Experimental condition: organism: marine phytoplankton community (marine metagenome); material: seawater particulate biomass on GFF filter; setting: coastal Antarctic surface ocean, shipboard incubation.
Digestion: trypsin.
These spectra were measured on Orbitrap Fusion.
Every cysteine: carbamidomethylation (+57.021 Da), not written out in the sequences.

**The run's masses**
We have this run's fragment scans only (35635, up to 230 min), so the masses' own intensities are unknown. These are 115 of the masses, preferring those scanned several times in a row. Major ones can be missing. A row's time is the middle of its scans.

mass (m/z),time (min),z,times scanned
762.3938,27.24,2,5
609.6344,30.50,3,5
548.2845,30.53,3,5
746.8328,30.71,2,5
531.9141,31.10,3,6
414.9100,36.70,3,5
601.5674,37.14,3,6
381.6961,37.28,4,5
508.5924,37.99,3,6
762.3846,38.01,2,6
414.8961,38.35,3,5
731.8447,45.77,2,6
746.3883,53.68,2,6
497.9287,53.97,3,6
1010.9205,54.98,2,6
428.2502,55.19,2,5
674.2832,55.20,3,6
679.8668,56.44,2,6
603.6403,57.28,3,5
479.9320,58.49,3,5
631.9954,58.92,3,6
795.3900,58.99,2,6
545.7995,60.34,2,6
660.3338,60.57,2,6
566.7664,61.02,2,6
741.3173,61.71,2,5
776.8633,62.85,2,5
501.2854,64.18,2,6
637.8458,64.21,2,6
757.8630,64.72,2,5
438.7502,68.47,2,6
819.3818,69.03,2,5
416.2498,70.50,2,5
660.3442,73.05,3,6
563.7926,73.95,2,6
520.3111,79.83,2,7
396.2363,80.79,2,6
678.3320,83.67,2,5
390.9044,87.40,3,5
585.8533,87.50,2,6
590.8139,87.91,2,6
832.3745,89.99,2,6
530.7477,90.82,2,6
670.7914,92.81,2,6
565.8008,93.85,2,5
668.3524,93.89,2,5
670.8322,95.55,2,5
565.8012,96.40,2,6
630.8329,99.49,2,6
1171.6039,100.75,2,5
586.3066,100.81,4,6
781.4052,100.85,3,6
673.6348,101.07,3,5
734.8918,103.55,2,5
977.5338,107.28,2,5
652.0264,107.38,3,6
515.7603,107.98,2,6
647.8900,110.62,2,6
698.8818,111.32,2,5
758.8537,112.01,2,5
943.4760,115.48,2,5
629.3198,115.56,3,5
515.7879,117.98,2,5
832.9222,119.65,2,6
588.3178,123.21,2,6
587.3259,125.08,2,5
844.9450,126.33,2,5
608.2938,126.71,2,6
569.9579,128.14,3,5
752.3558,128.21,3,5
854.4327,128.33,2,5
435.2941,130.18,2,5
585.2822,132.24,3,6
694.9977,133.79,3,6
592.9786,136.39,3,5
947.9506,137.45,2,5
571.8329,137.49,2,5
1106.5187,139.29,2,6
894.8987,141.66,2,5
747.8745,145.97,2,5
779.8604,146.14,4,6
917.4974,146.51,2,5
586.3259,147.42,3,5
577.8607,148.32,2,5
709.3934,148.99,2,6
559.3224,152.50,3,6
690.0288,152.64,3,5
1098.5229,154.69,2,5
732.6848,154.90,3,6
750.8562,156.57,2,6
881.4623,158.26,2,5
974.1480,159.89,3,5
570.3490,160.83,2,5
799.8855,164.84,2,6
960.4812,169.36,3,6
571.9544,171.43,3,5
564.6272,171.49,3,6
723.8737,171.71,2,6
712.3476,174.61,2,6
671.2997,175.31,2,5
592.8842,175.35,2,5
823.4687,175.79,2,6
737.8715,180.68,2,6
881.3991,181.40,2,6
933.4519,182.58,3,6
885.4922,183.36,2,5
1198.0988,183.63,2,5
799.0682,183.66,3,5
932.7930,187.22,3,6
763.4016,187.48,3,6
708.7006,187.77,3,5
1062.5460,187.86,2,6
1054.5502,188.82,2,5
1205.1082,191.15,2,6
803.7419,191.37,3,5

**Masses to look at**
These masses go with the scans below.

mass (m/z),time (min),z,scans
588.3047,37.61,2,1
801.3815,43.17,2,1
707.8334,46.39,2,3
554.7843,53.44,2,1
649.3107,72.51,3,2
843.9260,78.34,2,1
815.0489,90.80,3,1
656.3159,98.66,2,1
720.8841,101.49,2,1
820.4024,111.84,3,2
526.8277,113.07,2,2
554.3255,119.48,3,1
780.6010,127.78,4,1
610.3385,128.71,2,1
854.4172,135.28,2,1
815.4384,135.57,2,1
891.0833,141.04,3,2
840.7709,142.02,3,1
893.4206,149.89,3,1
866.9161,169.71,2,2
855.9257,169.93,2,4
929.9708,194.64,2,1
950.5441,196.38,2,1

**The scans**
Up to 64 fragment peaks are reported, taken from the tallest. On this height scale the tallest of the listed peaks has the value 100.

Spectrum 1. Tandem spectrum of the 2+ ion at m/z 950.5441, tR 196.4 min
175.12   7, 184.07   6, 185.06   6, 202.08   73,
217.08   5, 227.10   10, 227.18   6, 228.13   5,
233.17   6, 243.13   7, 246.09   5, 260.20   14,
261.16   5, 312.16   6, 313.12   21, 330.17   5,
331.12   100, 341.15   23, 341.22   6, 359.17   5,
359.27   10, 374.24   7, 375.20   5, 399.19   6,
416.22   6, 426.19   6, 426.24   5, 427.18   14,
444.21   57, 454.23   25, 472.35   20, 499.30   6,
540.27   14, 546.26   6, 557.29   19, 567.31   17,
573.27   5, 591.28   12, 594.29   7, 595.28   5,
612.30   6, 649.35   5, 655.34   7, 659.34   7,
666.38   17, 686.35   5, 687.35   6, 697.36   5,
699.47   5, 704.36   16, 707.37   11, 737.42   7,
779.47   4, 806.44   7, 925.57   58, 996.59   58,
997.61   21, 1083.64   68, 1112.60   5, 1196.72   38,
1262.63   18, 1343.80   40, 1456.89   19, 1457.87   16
Identified fragments:
260.20 → y2 +LK
359.27 → y3 +V
472.35 → y4 +L
699.47 → y6 +NI
925.57 → y8 +PE
1083.64 → y10 +SA
1196.72 → y11 +I
1343.80 → y12 +F
1456.89 → y13 +L
202.08 → b2 +NS
331.12 → b3 +E
444.21 → b4 +I
557.29 → b5 +L
704.36 → b6 +F
184.07 → b2-H2O
185.06 → b2-NH3
313.12 → b3-H2O
426.19 → b4-H2O
427.18 → b4-NH3
540.27 → b5-NH3
686.35 → b6-H2O
416.22 → a4
217.08 → SE internal
227.10 → PE internal
227.18 → IL internal
228.13 → NI internal
233.17 → LF-CO internal
243.13 → EI internal
261.16 → LF internal
312.16 → SEI-H2O internal
330.17 → SEI internal
341.15 → PEN internal
341.22 → NIL internal
374.24 → ILF internal
454.23 → PENI internal
567.31 → PENIL internal
666.38 → PENILV internal
Interpretation: NSEILFISAPENILVLK (99%)

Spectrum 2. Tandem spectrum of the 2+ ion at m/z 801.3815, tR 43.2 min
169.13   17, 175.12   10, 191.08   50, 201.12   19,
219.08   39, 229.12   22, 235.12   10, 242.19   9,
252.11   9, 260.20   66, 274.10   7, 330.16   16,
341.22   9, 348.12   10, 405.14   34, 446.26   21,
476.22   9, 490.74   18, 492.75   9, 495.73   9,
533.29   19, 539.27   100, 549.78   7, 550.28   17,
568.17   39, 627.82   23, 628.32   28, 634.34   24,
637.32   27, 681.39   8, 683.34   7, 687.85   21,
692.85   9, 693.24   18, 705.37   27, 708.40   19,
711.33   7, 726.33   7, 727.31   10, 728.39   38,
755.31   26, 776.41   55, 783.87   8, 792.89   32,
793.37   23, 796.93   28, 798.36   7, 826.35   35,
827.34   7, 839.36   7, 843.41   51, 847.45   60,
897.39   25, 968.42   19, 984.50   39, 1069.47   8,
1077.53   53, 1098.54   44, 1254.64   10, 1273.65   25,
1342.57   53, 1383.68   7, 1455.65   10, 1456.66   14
Identified fragments:
260.20 → y2 +IK
446.26 → y4 +GE
533.29 → y5 +S
634.34 → y6 +T
705.37 → y7 +A
776.41 → y8 +A
847.45 → y9 +A
984.50 → y10 +H
492.75 → y10 2+
1098.54 → y11 +N
549.78 → y11 2+
1254.64 → y13 +GV
627.82 → y13 2+
1383.68 → y14 +E
219.08 → b2 +SM
348.12 → b3 +E
405.14 → b4 +G
755.31 → b7 +VNH
826.35 → b8 +A
897.39 → b9 +A
968.42 → b10 +A
1069.47 → b11 +T
1342.57 → b14 +SGE
1455.65 → b15 +I
242.19 → y2-H2O
683.34 → y14-H2O 2+
191.08 → a2
727.31 → a7
798.36 → a8
252.11 → NH internal
274.10 → SGE internal
628.32 → y13 2+ M+1
1456.66 → b15 M+1
Interpretation: SMEGVNHAAATSGEIK (99%)

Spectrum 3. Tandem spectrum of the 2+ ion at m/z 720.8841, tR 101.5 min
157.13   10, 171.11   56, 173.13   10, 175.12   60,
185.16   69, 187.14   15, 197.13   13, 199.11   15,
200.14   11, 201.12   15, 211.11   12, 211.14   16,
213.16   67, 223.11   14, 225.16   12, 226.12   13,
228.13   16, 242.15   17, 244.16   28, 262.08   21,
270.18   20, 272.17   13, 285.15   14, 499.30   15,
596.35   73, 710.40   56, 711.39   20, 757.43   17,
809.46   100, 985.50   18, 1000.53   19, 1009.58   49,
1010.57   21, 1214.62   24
Identified fragments:
175.12 → y1 +R
272.17 → y2 +P
499.30 → y5 +GGL
596.35 → y6 +P
710.40 → y7 +N
809.46 → y8 +V
1009.58 → y10 +SI
171.11 → b2 +GL
285.15 → b3 +N
173.13 → SI-CO internal
185.16 → IV-CO internal
200.14 → LN-CO internal
201.12 → SI internal
211.14 → LP internal
213.16 → IV internal
228.13 → LN internal
262.08 → NM(+15.99) internal
Interpretation: GLNM(+15.99)SIVNPGGLPR (99%)

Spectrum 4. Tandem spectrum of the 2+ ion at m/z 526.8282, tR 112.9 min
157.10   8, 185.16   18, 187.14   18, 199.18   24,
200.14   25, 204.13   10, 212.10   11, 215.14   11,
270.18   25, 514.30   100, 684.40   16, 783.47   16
Identified fragments:
204.13 → y2 +GK
514.30 → y5 +PNV
684.40 → y7 +GL
783.47 → y8 +V
157.10 → b2 +VG
270.18 → b3 +I
212.10 → PN internal
Interpretation: VGIVGLPNVGK (99%)

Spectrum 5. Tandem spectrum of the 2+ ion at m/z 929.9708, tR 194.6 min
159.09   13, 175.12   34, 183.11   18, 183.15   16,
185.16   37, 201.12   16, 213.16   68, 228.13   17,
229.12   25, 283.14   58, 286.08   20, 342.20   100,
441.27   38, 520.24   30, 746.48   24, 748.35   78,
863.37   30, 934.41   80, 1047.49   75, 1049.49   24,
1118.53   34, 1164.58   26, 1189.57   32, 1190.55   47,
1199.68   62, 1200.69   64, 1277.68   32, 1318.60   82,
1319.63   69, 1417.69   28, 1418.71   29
Identified fragments:
175.12 → y1 +R
520.24 → y4 +ESE
748.35 → y6 +ID
863.37 → y7 +D
934.41 → y8 +A
1047.49 → y9 +L
1118.53 → y10 +A
1189.57 → y11 +A
1318.60 → y12 +E
1417.69 → y13 +V
213.16 → b2 +LV
342.20 → b3 +E
441.27 → b4 +V
185.16 → a2
201.12 → VE-CO internal
229.12 → VE internal
Interpretation: LVEVVEAALADIDESER selected as M+1 (90%)

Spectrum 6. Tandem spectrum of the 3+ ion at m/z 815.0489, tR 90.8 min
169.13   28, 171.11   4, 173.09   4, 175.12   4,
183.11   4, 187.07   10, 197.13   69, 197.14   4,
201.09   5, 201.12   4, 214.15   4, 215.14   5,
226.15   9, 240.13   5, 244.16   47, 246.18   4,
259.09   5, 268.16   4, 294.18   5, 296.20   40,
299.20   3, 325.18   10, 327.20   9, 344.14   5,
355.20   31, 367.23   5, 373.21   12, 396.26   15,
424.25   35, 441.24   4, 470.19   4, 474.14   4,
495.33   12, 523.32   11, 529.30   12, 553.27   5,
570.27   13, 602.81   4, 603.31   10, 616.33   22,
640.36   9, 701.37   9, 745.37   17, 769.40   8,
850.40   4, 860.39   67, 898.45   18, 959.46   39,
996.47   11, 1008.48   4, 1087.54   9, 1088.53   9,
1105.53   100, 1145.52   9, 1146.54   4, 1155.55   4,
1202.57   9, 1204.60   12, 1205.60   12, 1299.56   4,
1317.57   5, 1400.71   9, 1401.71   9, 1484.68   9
Identified fragments:
244.16 → y2 +PK
373.21 → y3 +E
529.30 → y5 +GV
616.33 → y6 +S
745.37 → y7 +E
860.39 → y8 +D
959.46 → y9 +V
1088.53 → y10 +E
1145.52 → y11 +G
1202.57 → y12 +G
1317.57 → y13 +D
201.09 → b2 +AE
640.36 → b6
769.40 → b7 +E
898.45 → b8 +E
1484.68 → b14
226.15 → y2-H2O
355.20 → y3-H2O
1299.56 → y13-H2O
173.09 → a2
327.20 → KPT internal
344.14 → IDD internal
570.27 → PTIEE internal
Interpretation: AEKPTIEEIDDGGEVDESGVEPK (75%)

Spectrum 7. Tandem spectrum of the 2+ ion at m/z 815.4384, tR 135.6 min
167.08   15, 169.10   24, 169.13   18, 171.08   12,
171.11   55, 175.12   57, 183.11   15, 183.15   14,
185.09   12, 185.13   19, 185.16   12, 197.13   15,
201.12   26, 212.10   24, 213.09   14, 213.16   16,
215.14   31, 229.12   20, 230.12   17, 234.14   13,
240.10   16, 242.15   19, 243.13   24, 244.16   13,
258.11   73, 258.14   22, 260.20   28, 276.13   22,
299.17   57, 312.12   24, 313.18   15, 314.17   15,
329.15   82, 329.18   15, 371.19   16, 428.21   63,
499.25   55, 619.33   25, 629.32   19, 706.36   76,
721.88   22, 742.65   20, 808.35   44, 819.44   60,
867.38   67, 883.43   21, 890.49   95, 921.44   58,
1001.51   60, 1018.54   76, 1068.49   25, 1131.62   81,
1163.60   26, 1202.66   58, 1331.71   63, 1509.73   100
Identified fragments:
260.20 → y2 +LK
619.33 → y5 +TEE
706.36 → y6 +S
819.44 → y7 +L
890.49 → y8 +A
1018.54 → y9 +Q
1131.62 → y10 +L
1202.66 → y11 +A
1331.71 → y12 +E
171.11 → b2 +AV
299.17 → b3 +Q
428.21 → b4 +E
499.25 → b5 +A
1001.51 → y9-NH3
183.11 → LS-H2O internal
185.13 → AL internal
201.12 → LS internal
215.14 → EL-CO internal
240.10 → QE-H2O internal
242.15 → LQ internal
243.13 → EL internal
258.11 → QE internal
313.18 → ALQ internal
314.17 → EAL internal
329.15 → QEA internal
Interpretation: AVQEALQALSTEELK (99%)

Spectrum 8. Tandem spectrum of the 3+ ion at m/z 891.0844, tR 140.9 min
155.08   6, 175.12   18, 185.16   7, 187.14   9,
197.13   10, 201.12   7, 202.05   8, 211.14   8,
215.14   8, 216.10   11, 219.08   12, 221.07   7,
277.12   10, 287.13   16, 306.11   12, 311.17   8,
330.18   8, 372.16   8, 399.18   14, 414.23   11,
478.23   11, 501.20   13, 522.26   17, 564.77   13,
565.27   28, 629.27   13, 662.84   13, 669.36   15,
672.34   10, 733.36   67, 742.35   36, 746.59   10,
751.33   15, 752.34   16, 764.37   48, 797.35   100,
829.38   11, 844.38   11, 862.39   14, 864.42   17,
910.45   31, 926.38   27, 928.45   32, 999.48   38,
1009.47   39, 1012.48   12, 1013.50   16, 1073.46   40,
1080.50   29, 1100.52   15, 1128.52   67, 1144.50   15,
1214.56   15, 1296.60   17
Identified fragments:
1144.50 → y10
372.16 → b3 +AYH
501.20 → b4 +E
629.27 → b5 +Q
742.35 → b6 +L
829.38 → b7 +S
928.45 → b8 +V
999.48 → b9 +A
1128.52 → b10 +E
564.77 → b10 2+
764.37 → b14 2+
1080.50 → b20 2+
910.45 → b8-H2O
662.84 → b12-H2O 2+
287.13 → TNA internal
Interpretation: AYHEQLSVAEITNATFEPASMM(+15.99)SK (45%) / AYHEQLSVAEITNATFEPASM(+15.99)MSK (45%)
The peaks do not settle the modification site.

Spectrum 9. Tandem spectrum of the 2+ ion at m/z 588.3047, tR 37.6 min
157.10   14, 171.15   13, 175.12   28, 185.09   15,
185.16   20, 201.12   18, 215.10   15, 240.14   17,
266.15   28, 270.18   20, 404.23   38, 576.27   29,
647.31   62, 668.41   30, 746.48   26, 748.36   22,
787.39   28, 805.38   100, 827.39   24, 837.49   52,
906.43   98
Identified fragments:
175.12 → y1 +R
404.23 → y4 +ASA
576.27 → y6 +GD
647.31 → y7 +A
748.36 → y8 +T
805.38 → y9 +G
906.43 → y10 +T
157.10 → b2 +VG
270.18 → b3 +I
Interpretation: VGITGTAGDASAR (99%)

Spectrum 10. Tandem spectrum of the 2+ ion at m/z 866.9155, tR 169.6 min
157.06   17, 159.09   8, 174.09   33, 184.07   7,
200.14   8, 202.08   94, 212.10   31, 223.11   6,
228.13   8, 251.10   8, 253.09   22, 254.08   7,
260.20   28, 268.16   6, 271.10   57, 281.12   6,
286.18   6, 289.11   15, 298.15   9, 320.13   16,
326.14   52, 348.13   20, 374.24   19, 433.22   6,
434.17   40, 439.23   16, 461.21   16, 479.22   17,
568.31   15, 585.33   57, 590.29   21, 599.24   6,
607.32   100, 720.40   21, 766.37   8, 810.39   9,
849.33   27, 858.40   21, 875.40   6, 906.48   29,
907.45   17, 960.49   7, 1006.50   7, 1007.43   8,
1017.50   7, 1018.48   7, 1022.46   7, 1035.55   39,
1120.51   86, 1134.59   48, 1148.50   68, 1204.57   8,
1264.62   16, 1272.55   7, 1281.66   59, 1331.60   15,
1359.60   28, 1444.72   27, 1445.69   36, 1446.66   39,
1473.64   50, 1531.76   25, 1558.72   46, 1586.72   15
Identified fragments:
260.20 → y2 +IK
374.24 → y3 +N
585.33 → y5 +PN
1134.59 → y9
1281.66 → y10 +F
1444.72 → y11 +Y
1531.76 → y12 +S
766.37 → y12 2+
202.08 → b2 +NS
289.11 → b3 +S
599.24 → b5 +YF
849.33 → b7 +VE(+21.98)
1148.50 → b9 +WI
1359.60 → b11 +PN
1473.64 → b12 +N
1586.72 → b13 +I
568.31 → y5-NH3
1017.50 → y8-H2O
1018.48 → y8-NH3
1264.62 → y10-NH3
184.07 → b2-H2O
271.10 → b3-H2O
434.17 → b4-H2O
174.09 → a2
1120.51 → a9
1331.60 → a11
1558.72 → a13
858.40 → p-NH3 2+
200.14 → NI-CO internal
212.10 → PN internal
223.11 → SY-CO internal
228.13 → NI internal
251.10 → SY internal
326.14 → PNN internal
439.23 → IPNN internal
159.09 → imm(W)
Interpretation: NSSYFVEWIPNNIK with a sodium ion in place of a proton (+21.982 Da); the site is not settled (90%)

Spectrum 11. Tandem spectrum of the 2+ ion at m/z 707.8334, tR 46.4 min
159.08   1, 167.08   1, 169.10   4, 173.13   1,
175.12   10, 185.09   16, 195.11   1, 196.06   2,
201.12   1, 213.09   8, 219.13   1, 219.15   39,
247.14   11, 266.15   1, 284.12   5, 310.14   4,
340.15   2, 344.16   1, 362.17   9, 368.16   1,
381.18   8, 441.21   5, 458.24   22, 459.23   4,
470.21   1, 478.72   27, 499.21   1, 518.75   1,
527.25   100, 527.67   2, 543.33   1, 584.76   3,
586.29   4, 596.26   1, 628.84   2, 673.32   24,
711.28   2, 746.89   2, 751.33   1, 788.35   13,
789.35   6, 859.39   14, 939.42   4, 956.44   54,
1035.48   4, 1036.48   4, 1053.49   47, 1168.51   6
Identified fragments:
175.12 → y1 +R
458.24 → y4 +PGE
586.29 → y5 +Q
673.32 → y6 +S
788.35 → y7 +D
859.39 → y8 +A
956.44 → y9 +P
478.72 → y9 2+
1053.49 → y10 +P
527.25 → y10 2+
1168.51 → y11 +D
584.76 → y11 2+
247.14 → b2 +FV
362.17 → b3 +D
470.21 → y9-NH3 2+
1035.48 → y10-H2O
344.16 → b3-H2O
441.21 → b4-H2O
939.42 → b9-H2O
1036.48 → b10-H2O
219.15 → a2
169.10 → PA internal
185.09 → DP-CO internal
195.11 → PP internal
213.09 → DP internal
266.15 → PPA internal
284.12 → PAD internal
310.14 → DPP internal
381.18 → DPPA internal
499.21 → PADSQ internal
Interpretation: FVDPPADSQPGER (99%)

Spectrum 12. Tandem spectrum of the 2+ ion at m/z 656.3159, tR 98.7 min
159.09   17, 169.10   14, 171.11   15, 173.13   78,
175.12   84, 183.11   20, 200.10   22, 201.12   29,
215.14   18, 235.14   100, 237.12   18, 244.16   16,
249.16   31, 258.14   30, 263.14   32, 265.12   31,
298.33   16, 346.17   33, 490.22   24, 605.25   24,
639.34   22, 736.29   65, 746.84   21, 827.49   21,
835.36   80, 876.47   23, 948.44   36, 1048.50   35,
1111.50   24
Identified fragments:
175.12 → y1 +R
490.22 → y4 +EAD
605.25 → y5 +D
736.29 → y6 +M
835.36 → y7 +V
948.44 → y8 +L
1111.50 → y9 +Y
201.12 → b2 +VT
183.11 → b2-H2O
346.17 → b3-H2O
173.13 → a2
237.12 → TY-CO internal
265.12 → TY internal
Interpretation: VTYLVMDEADR (99%)

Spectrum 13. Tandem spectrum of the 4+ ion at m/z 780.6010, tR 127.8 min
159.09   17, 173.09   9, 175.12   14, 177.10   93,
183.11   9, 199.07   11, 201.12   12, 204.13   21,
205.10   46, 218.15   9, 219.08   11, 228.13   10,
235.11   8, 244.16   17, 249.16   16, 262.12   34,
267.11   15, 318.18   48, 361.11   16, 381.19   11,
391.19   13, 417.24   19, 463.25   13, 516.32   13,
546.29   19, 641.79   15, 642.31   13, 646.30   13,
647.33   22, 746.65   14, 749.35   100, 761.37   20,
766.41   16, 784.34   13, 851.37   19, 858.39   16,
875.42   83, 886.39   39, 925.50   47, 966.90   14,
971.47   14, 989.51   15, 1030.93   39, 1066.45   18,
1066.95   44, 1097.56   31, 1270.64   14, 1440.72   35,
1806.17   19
Identified fragments:
204.13 → y2 +GK
318.18 → y3 +N
417.24 → y4 +V
546.29 → y5 +E
647.33 → y6 +T
761.37 → y7 +N
381.19 → y7 2+
875.42 → y8 +N
784.34 → y21 3+
205.10 → b2 +GF
262.12 → b3 +G
886.39 → b16 2+
1030.93 → b18 2+ +CE
1066.45 → b19 2+ +A
858.39 → y8-NH3
971.47 → y9-NH3
177.10 → a2
228.13 → LN internal
267.11 → EH internal
361.11 → ACE internal
1066.95 → b19 2+ M+1
Interpretation: GFGFVNFEEHEHAAQACEALNNTEVNGK (90%)

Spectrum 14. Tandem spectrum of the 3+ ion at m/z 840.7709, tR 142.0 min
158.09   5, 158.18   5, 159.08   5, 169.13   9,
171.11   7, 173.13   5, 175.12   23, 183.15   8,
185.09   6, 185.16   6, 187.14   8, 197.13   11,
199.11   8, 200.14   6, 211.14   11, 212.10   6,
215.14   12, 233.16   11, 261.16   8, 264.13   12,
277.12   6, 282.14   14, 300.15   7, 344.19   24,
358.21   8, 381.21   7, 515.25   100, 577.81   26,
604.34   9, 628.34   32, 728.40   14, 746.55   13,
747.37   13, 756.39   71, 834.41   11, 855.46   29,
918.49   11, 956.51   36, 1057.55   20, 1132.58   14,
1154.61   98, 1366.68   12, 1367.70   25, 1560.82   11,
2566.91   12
Identified fragments:
175.12 → y1 +R
515.25 → y5
628.34 → y6 +L
756.39 → y7 +Q
855.46 → y8 +V
956.51 → y9 +T
1057.55 → y10 +T
1154.61 → y11 +P
577.81 → y11 2+
215.14 → b2 +LT
1132.58 → b10
1366.68 → b12 +YA
158.09 → y1-NH3
197.13 → b2-H2O
344.19 → b3-H2O
187.14 → a2
171.11 → GI internal
183.15 → LP-CO internal
199.11 → PT internal
211.14 → LP internal
212.10 → PGG internal
233.16 → FI-CO internal
261.16 → FI internal
282.14 → PTT-H2O internal
300.15 → PTT internal
Interpretation: LTFIEKDGIDYAPTTVQLPGGER (99%)

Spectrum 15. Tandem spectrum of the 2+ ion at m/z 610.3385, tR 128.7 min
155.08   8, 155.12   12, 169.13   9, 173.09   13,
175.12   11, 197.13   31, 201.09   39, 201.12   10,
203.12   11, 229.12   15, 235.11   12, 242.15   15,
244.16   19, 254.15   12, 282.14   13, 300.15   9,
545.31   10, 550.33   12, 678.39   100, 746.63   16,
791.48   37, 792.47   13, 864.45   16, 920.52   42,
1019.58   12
Identified fragments:
175.12 → y1 +R
550.33 → y4 +YVL
678.39 → y6 +GA
791.48 → y7 +L
920.52 → y8 +E
1019.58 → y9 +V
201.09 → b2 +EA
300.15 → b3 +V
282.14 → b3-H2O
173.09 → a2
201.12 → VE-CO internal
229.12 → VE internal
235.11 → AY internal
242.15 → LGA internal
Interpretation: EAVELGAYVLR (99%)

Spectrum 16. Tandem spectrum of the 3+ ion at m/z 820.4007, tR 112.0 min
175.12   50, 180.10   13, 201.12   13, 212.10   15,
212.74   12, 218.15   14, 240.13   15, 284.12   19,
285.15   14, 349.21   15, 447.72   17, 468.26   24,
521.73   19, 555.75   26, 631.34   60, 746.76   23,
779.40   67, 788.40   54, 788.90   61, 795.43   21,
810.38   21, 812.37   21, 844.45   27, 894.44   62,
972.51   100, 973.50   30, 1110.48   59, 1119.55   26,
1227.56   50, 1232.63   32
Identified fragments:
218.15 → y2 +AK
631.34 → y6
844.45 → y8 +NV
972.51 → y10 +GA
1119.55 → y11 +M(+15.99)
1232.63 → y12 +L
468.26 → b5
779.40 → b8 +PDV
894.44 → b9 +D
447.72 → b9 2+
1227.56 → b12 +M(+15.99)SV
201.12 → y2-NH3
1110.48 → b11-H2O
555.75 → b11-H2O 2+
212.10 → PN internal
284.12 → APD internal
285.15 → ANV internal
Interpretation: KGPNAPDVDM(+15.99)SVLM(+15.99)GANVANEVAK (90%)

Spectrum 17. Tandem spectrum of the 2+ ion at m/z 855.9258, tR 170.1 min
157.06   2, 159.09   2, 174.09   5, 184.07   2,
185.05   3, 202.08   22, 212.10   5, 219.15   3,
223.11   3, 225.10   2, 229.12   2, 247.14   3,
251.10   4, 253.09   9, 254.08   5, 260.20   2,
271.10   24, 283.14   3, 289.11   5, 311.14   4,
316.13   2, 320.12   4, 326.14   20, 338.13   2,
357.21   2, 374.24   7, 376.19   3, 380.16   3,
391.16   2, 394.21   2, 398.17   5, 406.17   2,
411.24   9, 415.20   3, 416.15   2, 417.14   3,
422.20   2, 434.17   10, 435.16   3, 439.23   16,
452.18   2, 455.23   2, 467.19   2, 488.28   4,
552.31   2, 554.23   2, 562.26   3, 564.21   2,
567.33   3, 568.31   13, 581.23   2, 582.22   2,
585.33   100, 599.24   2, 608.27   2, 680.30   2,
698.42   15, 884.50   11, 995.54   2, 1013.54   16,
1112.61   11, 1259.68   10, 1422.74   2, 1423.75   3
Against scan 10, the neutral mass is about 21.98 Da lighter. Shared peaks include scan 10's b2, b3, b5, y2, y3 and y5. Moved by the same mass: scan 10's y9 to 1112.61, y10 to 1259.68, y11 to 1422.74.
Identified fragments:
260.20 → y2 +IK
374.24 → y3 +N
488.28 → y4 +N
585.33 → y5 +P
698.42 → y6 +I
884.50 → y7 +W
1013.54 → y8 +E
1112.61 → y9 +V
1259.68 → y10 +F
1422.74 → y11 +Y
202.08 → b2 +NS
289.11 → b3 +S
452.18 → b4 +Y
599.24 → b5 +F
357.21 → y3-NH3
568.31 → y5-NH3
184.07 → b2-H2O
185.05 → b2-NH3
271.10 → b3-H2O
434.17 → b4-H2O
581.23 → b5-H2O
582.22 → b5-NH3
680.30 → b6-H2O
174.09 → a2
212.10 → PN internal
219.15 → FV-CO internal
223.11 → SY-CO internal
229.12 → VE internal
247.14 → FV internal
251.10 → SY internal
283.14 → YF-CO internal
311.14 → YF internal
316.13 → EW internal
320.12 → SSY-H2O internal
326.14 → PNN internal
338.13 → SSY internal
376.19 → FVE internal
380.16 → SYF-H2O internal
398.17 → SYF internal
415.20 → VEW internal
439.23 → IPNN internal
562.26 → FVEW internal
159.09 → imm(W)
1423.75 → y11 M+1
Interpretation: NSSYFVEWIPNNIK (99%)

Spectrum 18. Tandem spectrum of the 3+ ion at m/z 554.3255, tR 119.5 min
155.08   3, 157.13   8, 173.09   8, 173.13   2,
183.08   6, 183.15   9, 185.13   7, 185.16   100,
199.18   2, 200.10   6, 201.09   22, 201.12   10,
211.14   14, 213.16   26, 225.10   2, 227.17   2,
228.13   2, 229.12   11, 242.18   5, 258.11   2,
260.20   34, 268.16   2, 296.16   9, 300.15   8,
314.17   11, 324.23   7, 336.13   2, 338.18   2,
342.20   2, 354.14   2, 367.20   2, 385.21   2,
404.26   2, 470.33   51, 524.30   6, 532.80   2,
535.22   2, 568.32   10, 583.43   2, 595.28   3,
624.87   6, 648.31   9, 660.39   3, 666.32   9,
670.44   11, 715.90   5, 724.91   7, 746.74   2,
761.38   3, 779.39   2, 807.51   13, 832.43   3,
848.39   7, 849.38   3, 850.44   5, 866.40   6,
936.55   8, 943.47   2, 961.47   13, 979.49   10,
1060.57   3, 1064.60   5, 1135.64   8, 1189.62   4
Identified fragments:
260.20 → y2 +IK
807.51 → y6
404.26 → y6 2+
624.87 → y10 2+
660.39 → y11 2+ +A
229.12 → b2 +LD
342.20 → b3 +I
242.18 → y2-H2O
201.12 → a2
Interpretation: LDIAGRDITR(+14.02)YLIK (35%)

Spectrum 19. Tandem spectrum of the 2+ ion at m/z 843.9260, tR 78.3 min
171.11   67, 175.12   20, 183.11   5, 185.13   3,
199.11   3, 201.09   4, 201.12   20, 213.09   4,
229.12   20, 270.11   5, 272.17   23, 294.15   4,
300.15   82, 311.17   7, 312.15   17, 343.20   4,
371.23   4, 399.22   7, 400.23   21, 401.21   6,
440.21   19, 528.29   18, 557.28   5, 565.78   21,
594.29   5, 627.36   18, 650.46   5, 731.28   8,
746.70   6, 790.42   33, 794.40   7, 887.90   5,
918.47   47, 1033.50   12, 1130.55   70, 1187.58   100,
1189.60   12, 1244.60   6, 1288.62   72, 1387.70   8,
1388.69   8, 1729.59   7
Identified fragments:
175.12 → y1 +R
272.17 → y2 +P
400.23 → y4 +AG
1130.55 → y10
565.78 → y10 2+
1187.58 → y11 +G
594.29 → y11 2+
1387.70 → y13 +LS
201.09 → b2 +AE
300.15 → b3 +V
183.11 → LS-H2O internal
201.12 → LS internal
229.12 → EV internal
Interpretation: AEVLSGKESAWEAGPR (80%)

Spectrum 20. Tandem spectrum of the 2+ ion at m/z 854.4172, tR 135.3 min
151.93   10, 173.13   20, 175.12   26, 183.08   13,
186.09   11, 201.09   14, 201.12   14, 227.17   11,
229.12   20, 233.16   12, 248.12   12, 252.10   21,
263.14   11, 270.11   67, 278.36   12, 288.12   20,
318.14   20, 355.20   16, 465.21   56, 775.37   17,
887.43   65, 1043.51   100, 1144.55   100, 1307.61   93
Identified fragments:
175.12 → y1 +R
887.43 → y7
1043.51 → y9 +GV
1144.55 → y10 +T
1307.61 → y11 +Y
201.09 → b2 +EA
288.12 → b3 +S
183.08 → b2-H2O
270.11 → b3-H2O
173.13 → SI-CO internal
201.12 → SI internal
Interpretation: EASIYTGVTTAEYFR (99%)

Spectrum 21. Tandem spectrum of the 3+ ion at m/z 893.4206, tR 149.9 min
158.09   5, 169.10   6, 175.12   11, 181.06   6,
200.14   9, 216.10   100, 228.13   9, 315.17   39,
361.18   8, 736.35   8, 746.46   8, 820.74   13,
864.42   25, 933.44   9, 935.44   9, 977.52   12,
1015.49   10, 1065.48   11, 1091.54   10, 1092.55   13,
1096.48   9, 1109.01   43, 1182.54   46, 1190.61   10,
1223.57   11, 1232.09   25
Identified fragments:
175.12 → y1 +R
361.18 → y3 +GE
736.35 → y6 +VFE
864.42 → y7 +Q
977.52 → y8 +I
1091.54 → y9 +N
1190.61 → y10 +V
933.44 → y16 2+
1065.48 → y18 2+ +TY
1109.01 → y19 2+ +S
1182.54 → y20 2+ +F
1232.09 → y21 2+ +V
216.10 → b2 +SQ
315.17 → b3 +V
158.09 → y1-NH3
1223.57 → y21-NH3 2+
169.10 → PA internal
200.14 → QV-CO internal
228.13 → QV internal
1092.55 → y9 M+1
Interpretation: SQVFSTYQDNQPAVNIQVFEGER plus a sodium ion in place of a proton (+21.982 Da), site not determined (90%)

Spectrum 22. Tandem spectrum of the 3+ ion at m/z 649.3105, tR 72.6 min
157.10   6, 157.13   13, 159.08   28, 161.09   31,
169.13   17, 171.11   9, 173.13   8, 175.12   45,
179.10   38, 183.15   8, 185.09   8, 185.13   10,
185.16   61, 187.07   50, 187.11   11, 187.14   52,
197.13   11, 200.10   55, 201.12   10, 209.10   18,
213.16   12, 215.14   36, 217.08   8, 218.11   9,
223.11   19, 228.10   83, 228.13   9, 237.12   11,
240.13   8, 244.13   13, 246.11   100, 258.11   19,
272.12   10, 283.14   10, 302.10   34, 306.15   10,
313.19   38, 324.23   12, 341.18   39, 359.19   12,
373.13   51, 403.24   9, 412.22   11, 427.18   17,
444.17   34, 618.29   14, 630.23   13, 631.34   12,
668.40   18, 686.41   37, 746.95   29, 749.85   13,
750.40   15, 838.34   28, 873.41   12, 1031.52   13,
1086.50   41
Identified fragments: no assignments
Interpretation: no confident match

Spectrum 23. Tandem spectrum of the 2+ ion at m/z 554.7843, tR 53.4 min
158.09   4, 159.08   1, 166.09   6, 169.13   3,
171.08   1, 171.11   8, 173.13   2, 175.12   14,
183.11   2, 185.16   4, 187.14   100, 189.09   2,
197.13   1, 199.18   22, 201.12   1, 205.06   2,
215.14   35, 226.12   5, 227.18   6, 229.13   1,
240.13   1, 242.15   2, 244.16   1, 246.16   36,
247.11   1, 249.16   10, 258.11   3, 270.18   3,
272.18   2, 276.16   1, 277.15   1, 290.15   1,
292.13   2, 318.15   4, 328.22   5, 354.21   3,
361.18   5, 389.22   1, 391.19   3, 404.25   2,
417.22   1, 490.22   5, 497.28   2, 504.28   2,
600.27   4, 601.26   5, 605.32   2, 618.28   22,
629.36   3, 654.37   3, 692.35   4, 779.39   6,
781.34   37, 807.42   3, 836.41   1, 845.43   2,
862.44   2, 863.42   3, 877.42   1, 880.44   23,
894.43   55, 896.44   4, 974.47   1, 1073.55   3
Identified fragments:
175.12 → y1 +R
246.16 → y2 +A
361.18 → y3 +D
490.22 → y4 +E
618.28 → y5 +Q
781.34 → y6 +Y
894.43 → y7 +L
215.14 → b2 +TI
328.22 → b3 +L
158.09 → y1-NH3
229.13 → y2-NH3
600.27 → y5-H2O
601.26 → y5-NH3
197.13 → b2-H2O
187.14 → a2
199.18 → IL-CO internal
227.18 → IL internal
249.16 → LY-CO internal
258.11 → QE internal
277.15 → LY internal
292.13 → YQ internal
Interpretation: TILYQEDAR (99%)

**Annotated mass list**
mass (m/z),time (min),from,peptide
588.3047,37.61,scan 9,VGITGTAGDASAR
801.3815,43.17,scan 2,SMEGVNHAAATSGEIK
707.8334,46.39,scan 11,FVDPPADSQPGER
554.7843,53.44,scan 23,TILYQEDAR
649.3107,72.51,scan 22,unknown
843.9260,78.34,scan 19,AEVLSGKESAWEAGPR (uncertain)
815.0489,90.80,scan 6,AEKPTIEEIDDGGEVDESGVEPK (uncertain)
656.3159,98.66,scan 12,VTYLVMDEADR
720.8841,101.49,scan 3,GLNM(+15.99)SIVNPGGLPR
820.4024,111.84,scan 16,KGPNAPDVDM(+15.99)SVLM(+15.99)GANVANEVAK
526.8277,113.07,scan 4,VGIVGLPNVGK
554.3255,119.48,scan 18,LDIAGRDITR(+14.02)YLIK (only a guess)
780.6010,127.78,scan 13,GFGFVNFEEHEHAAQACEALNNTEVNGK
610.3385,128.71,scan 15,EAVELGAYVLR
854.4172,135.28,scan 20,EASIYTGVTTAEYFR
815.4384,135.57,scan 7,AVQEALQALSTEELK
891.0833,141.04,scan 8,AYHEQLSVAEITNATFEPASMM(+15.99)SK (site uncertain)
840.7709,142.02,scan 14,LTFIEKDGIDYAPTTVQLPGGER
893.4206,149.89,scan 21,"SQVFSTYQDNQPAVNIQVFEGER and a sodium ion in place of a proton (+21.982 Da), position not fixed by the fragments"
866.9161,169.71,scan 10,NSSYFVEWIPNNIK with a sodium ion in place of a proton (+21.982 Da); the site is not settled
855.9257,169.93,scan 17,NSSYFVEWIPNNIK
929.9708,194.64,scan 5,LVEVVEAALADIDESER selected as M+1
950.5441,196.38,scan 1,NSEILFISAPENILVLK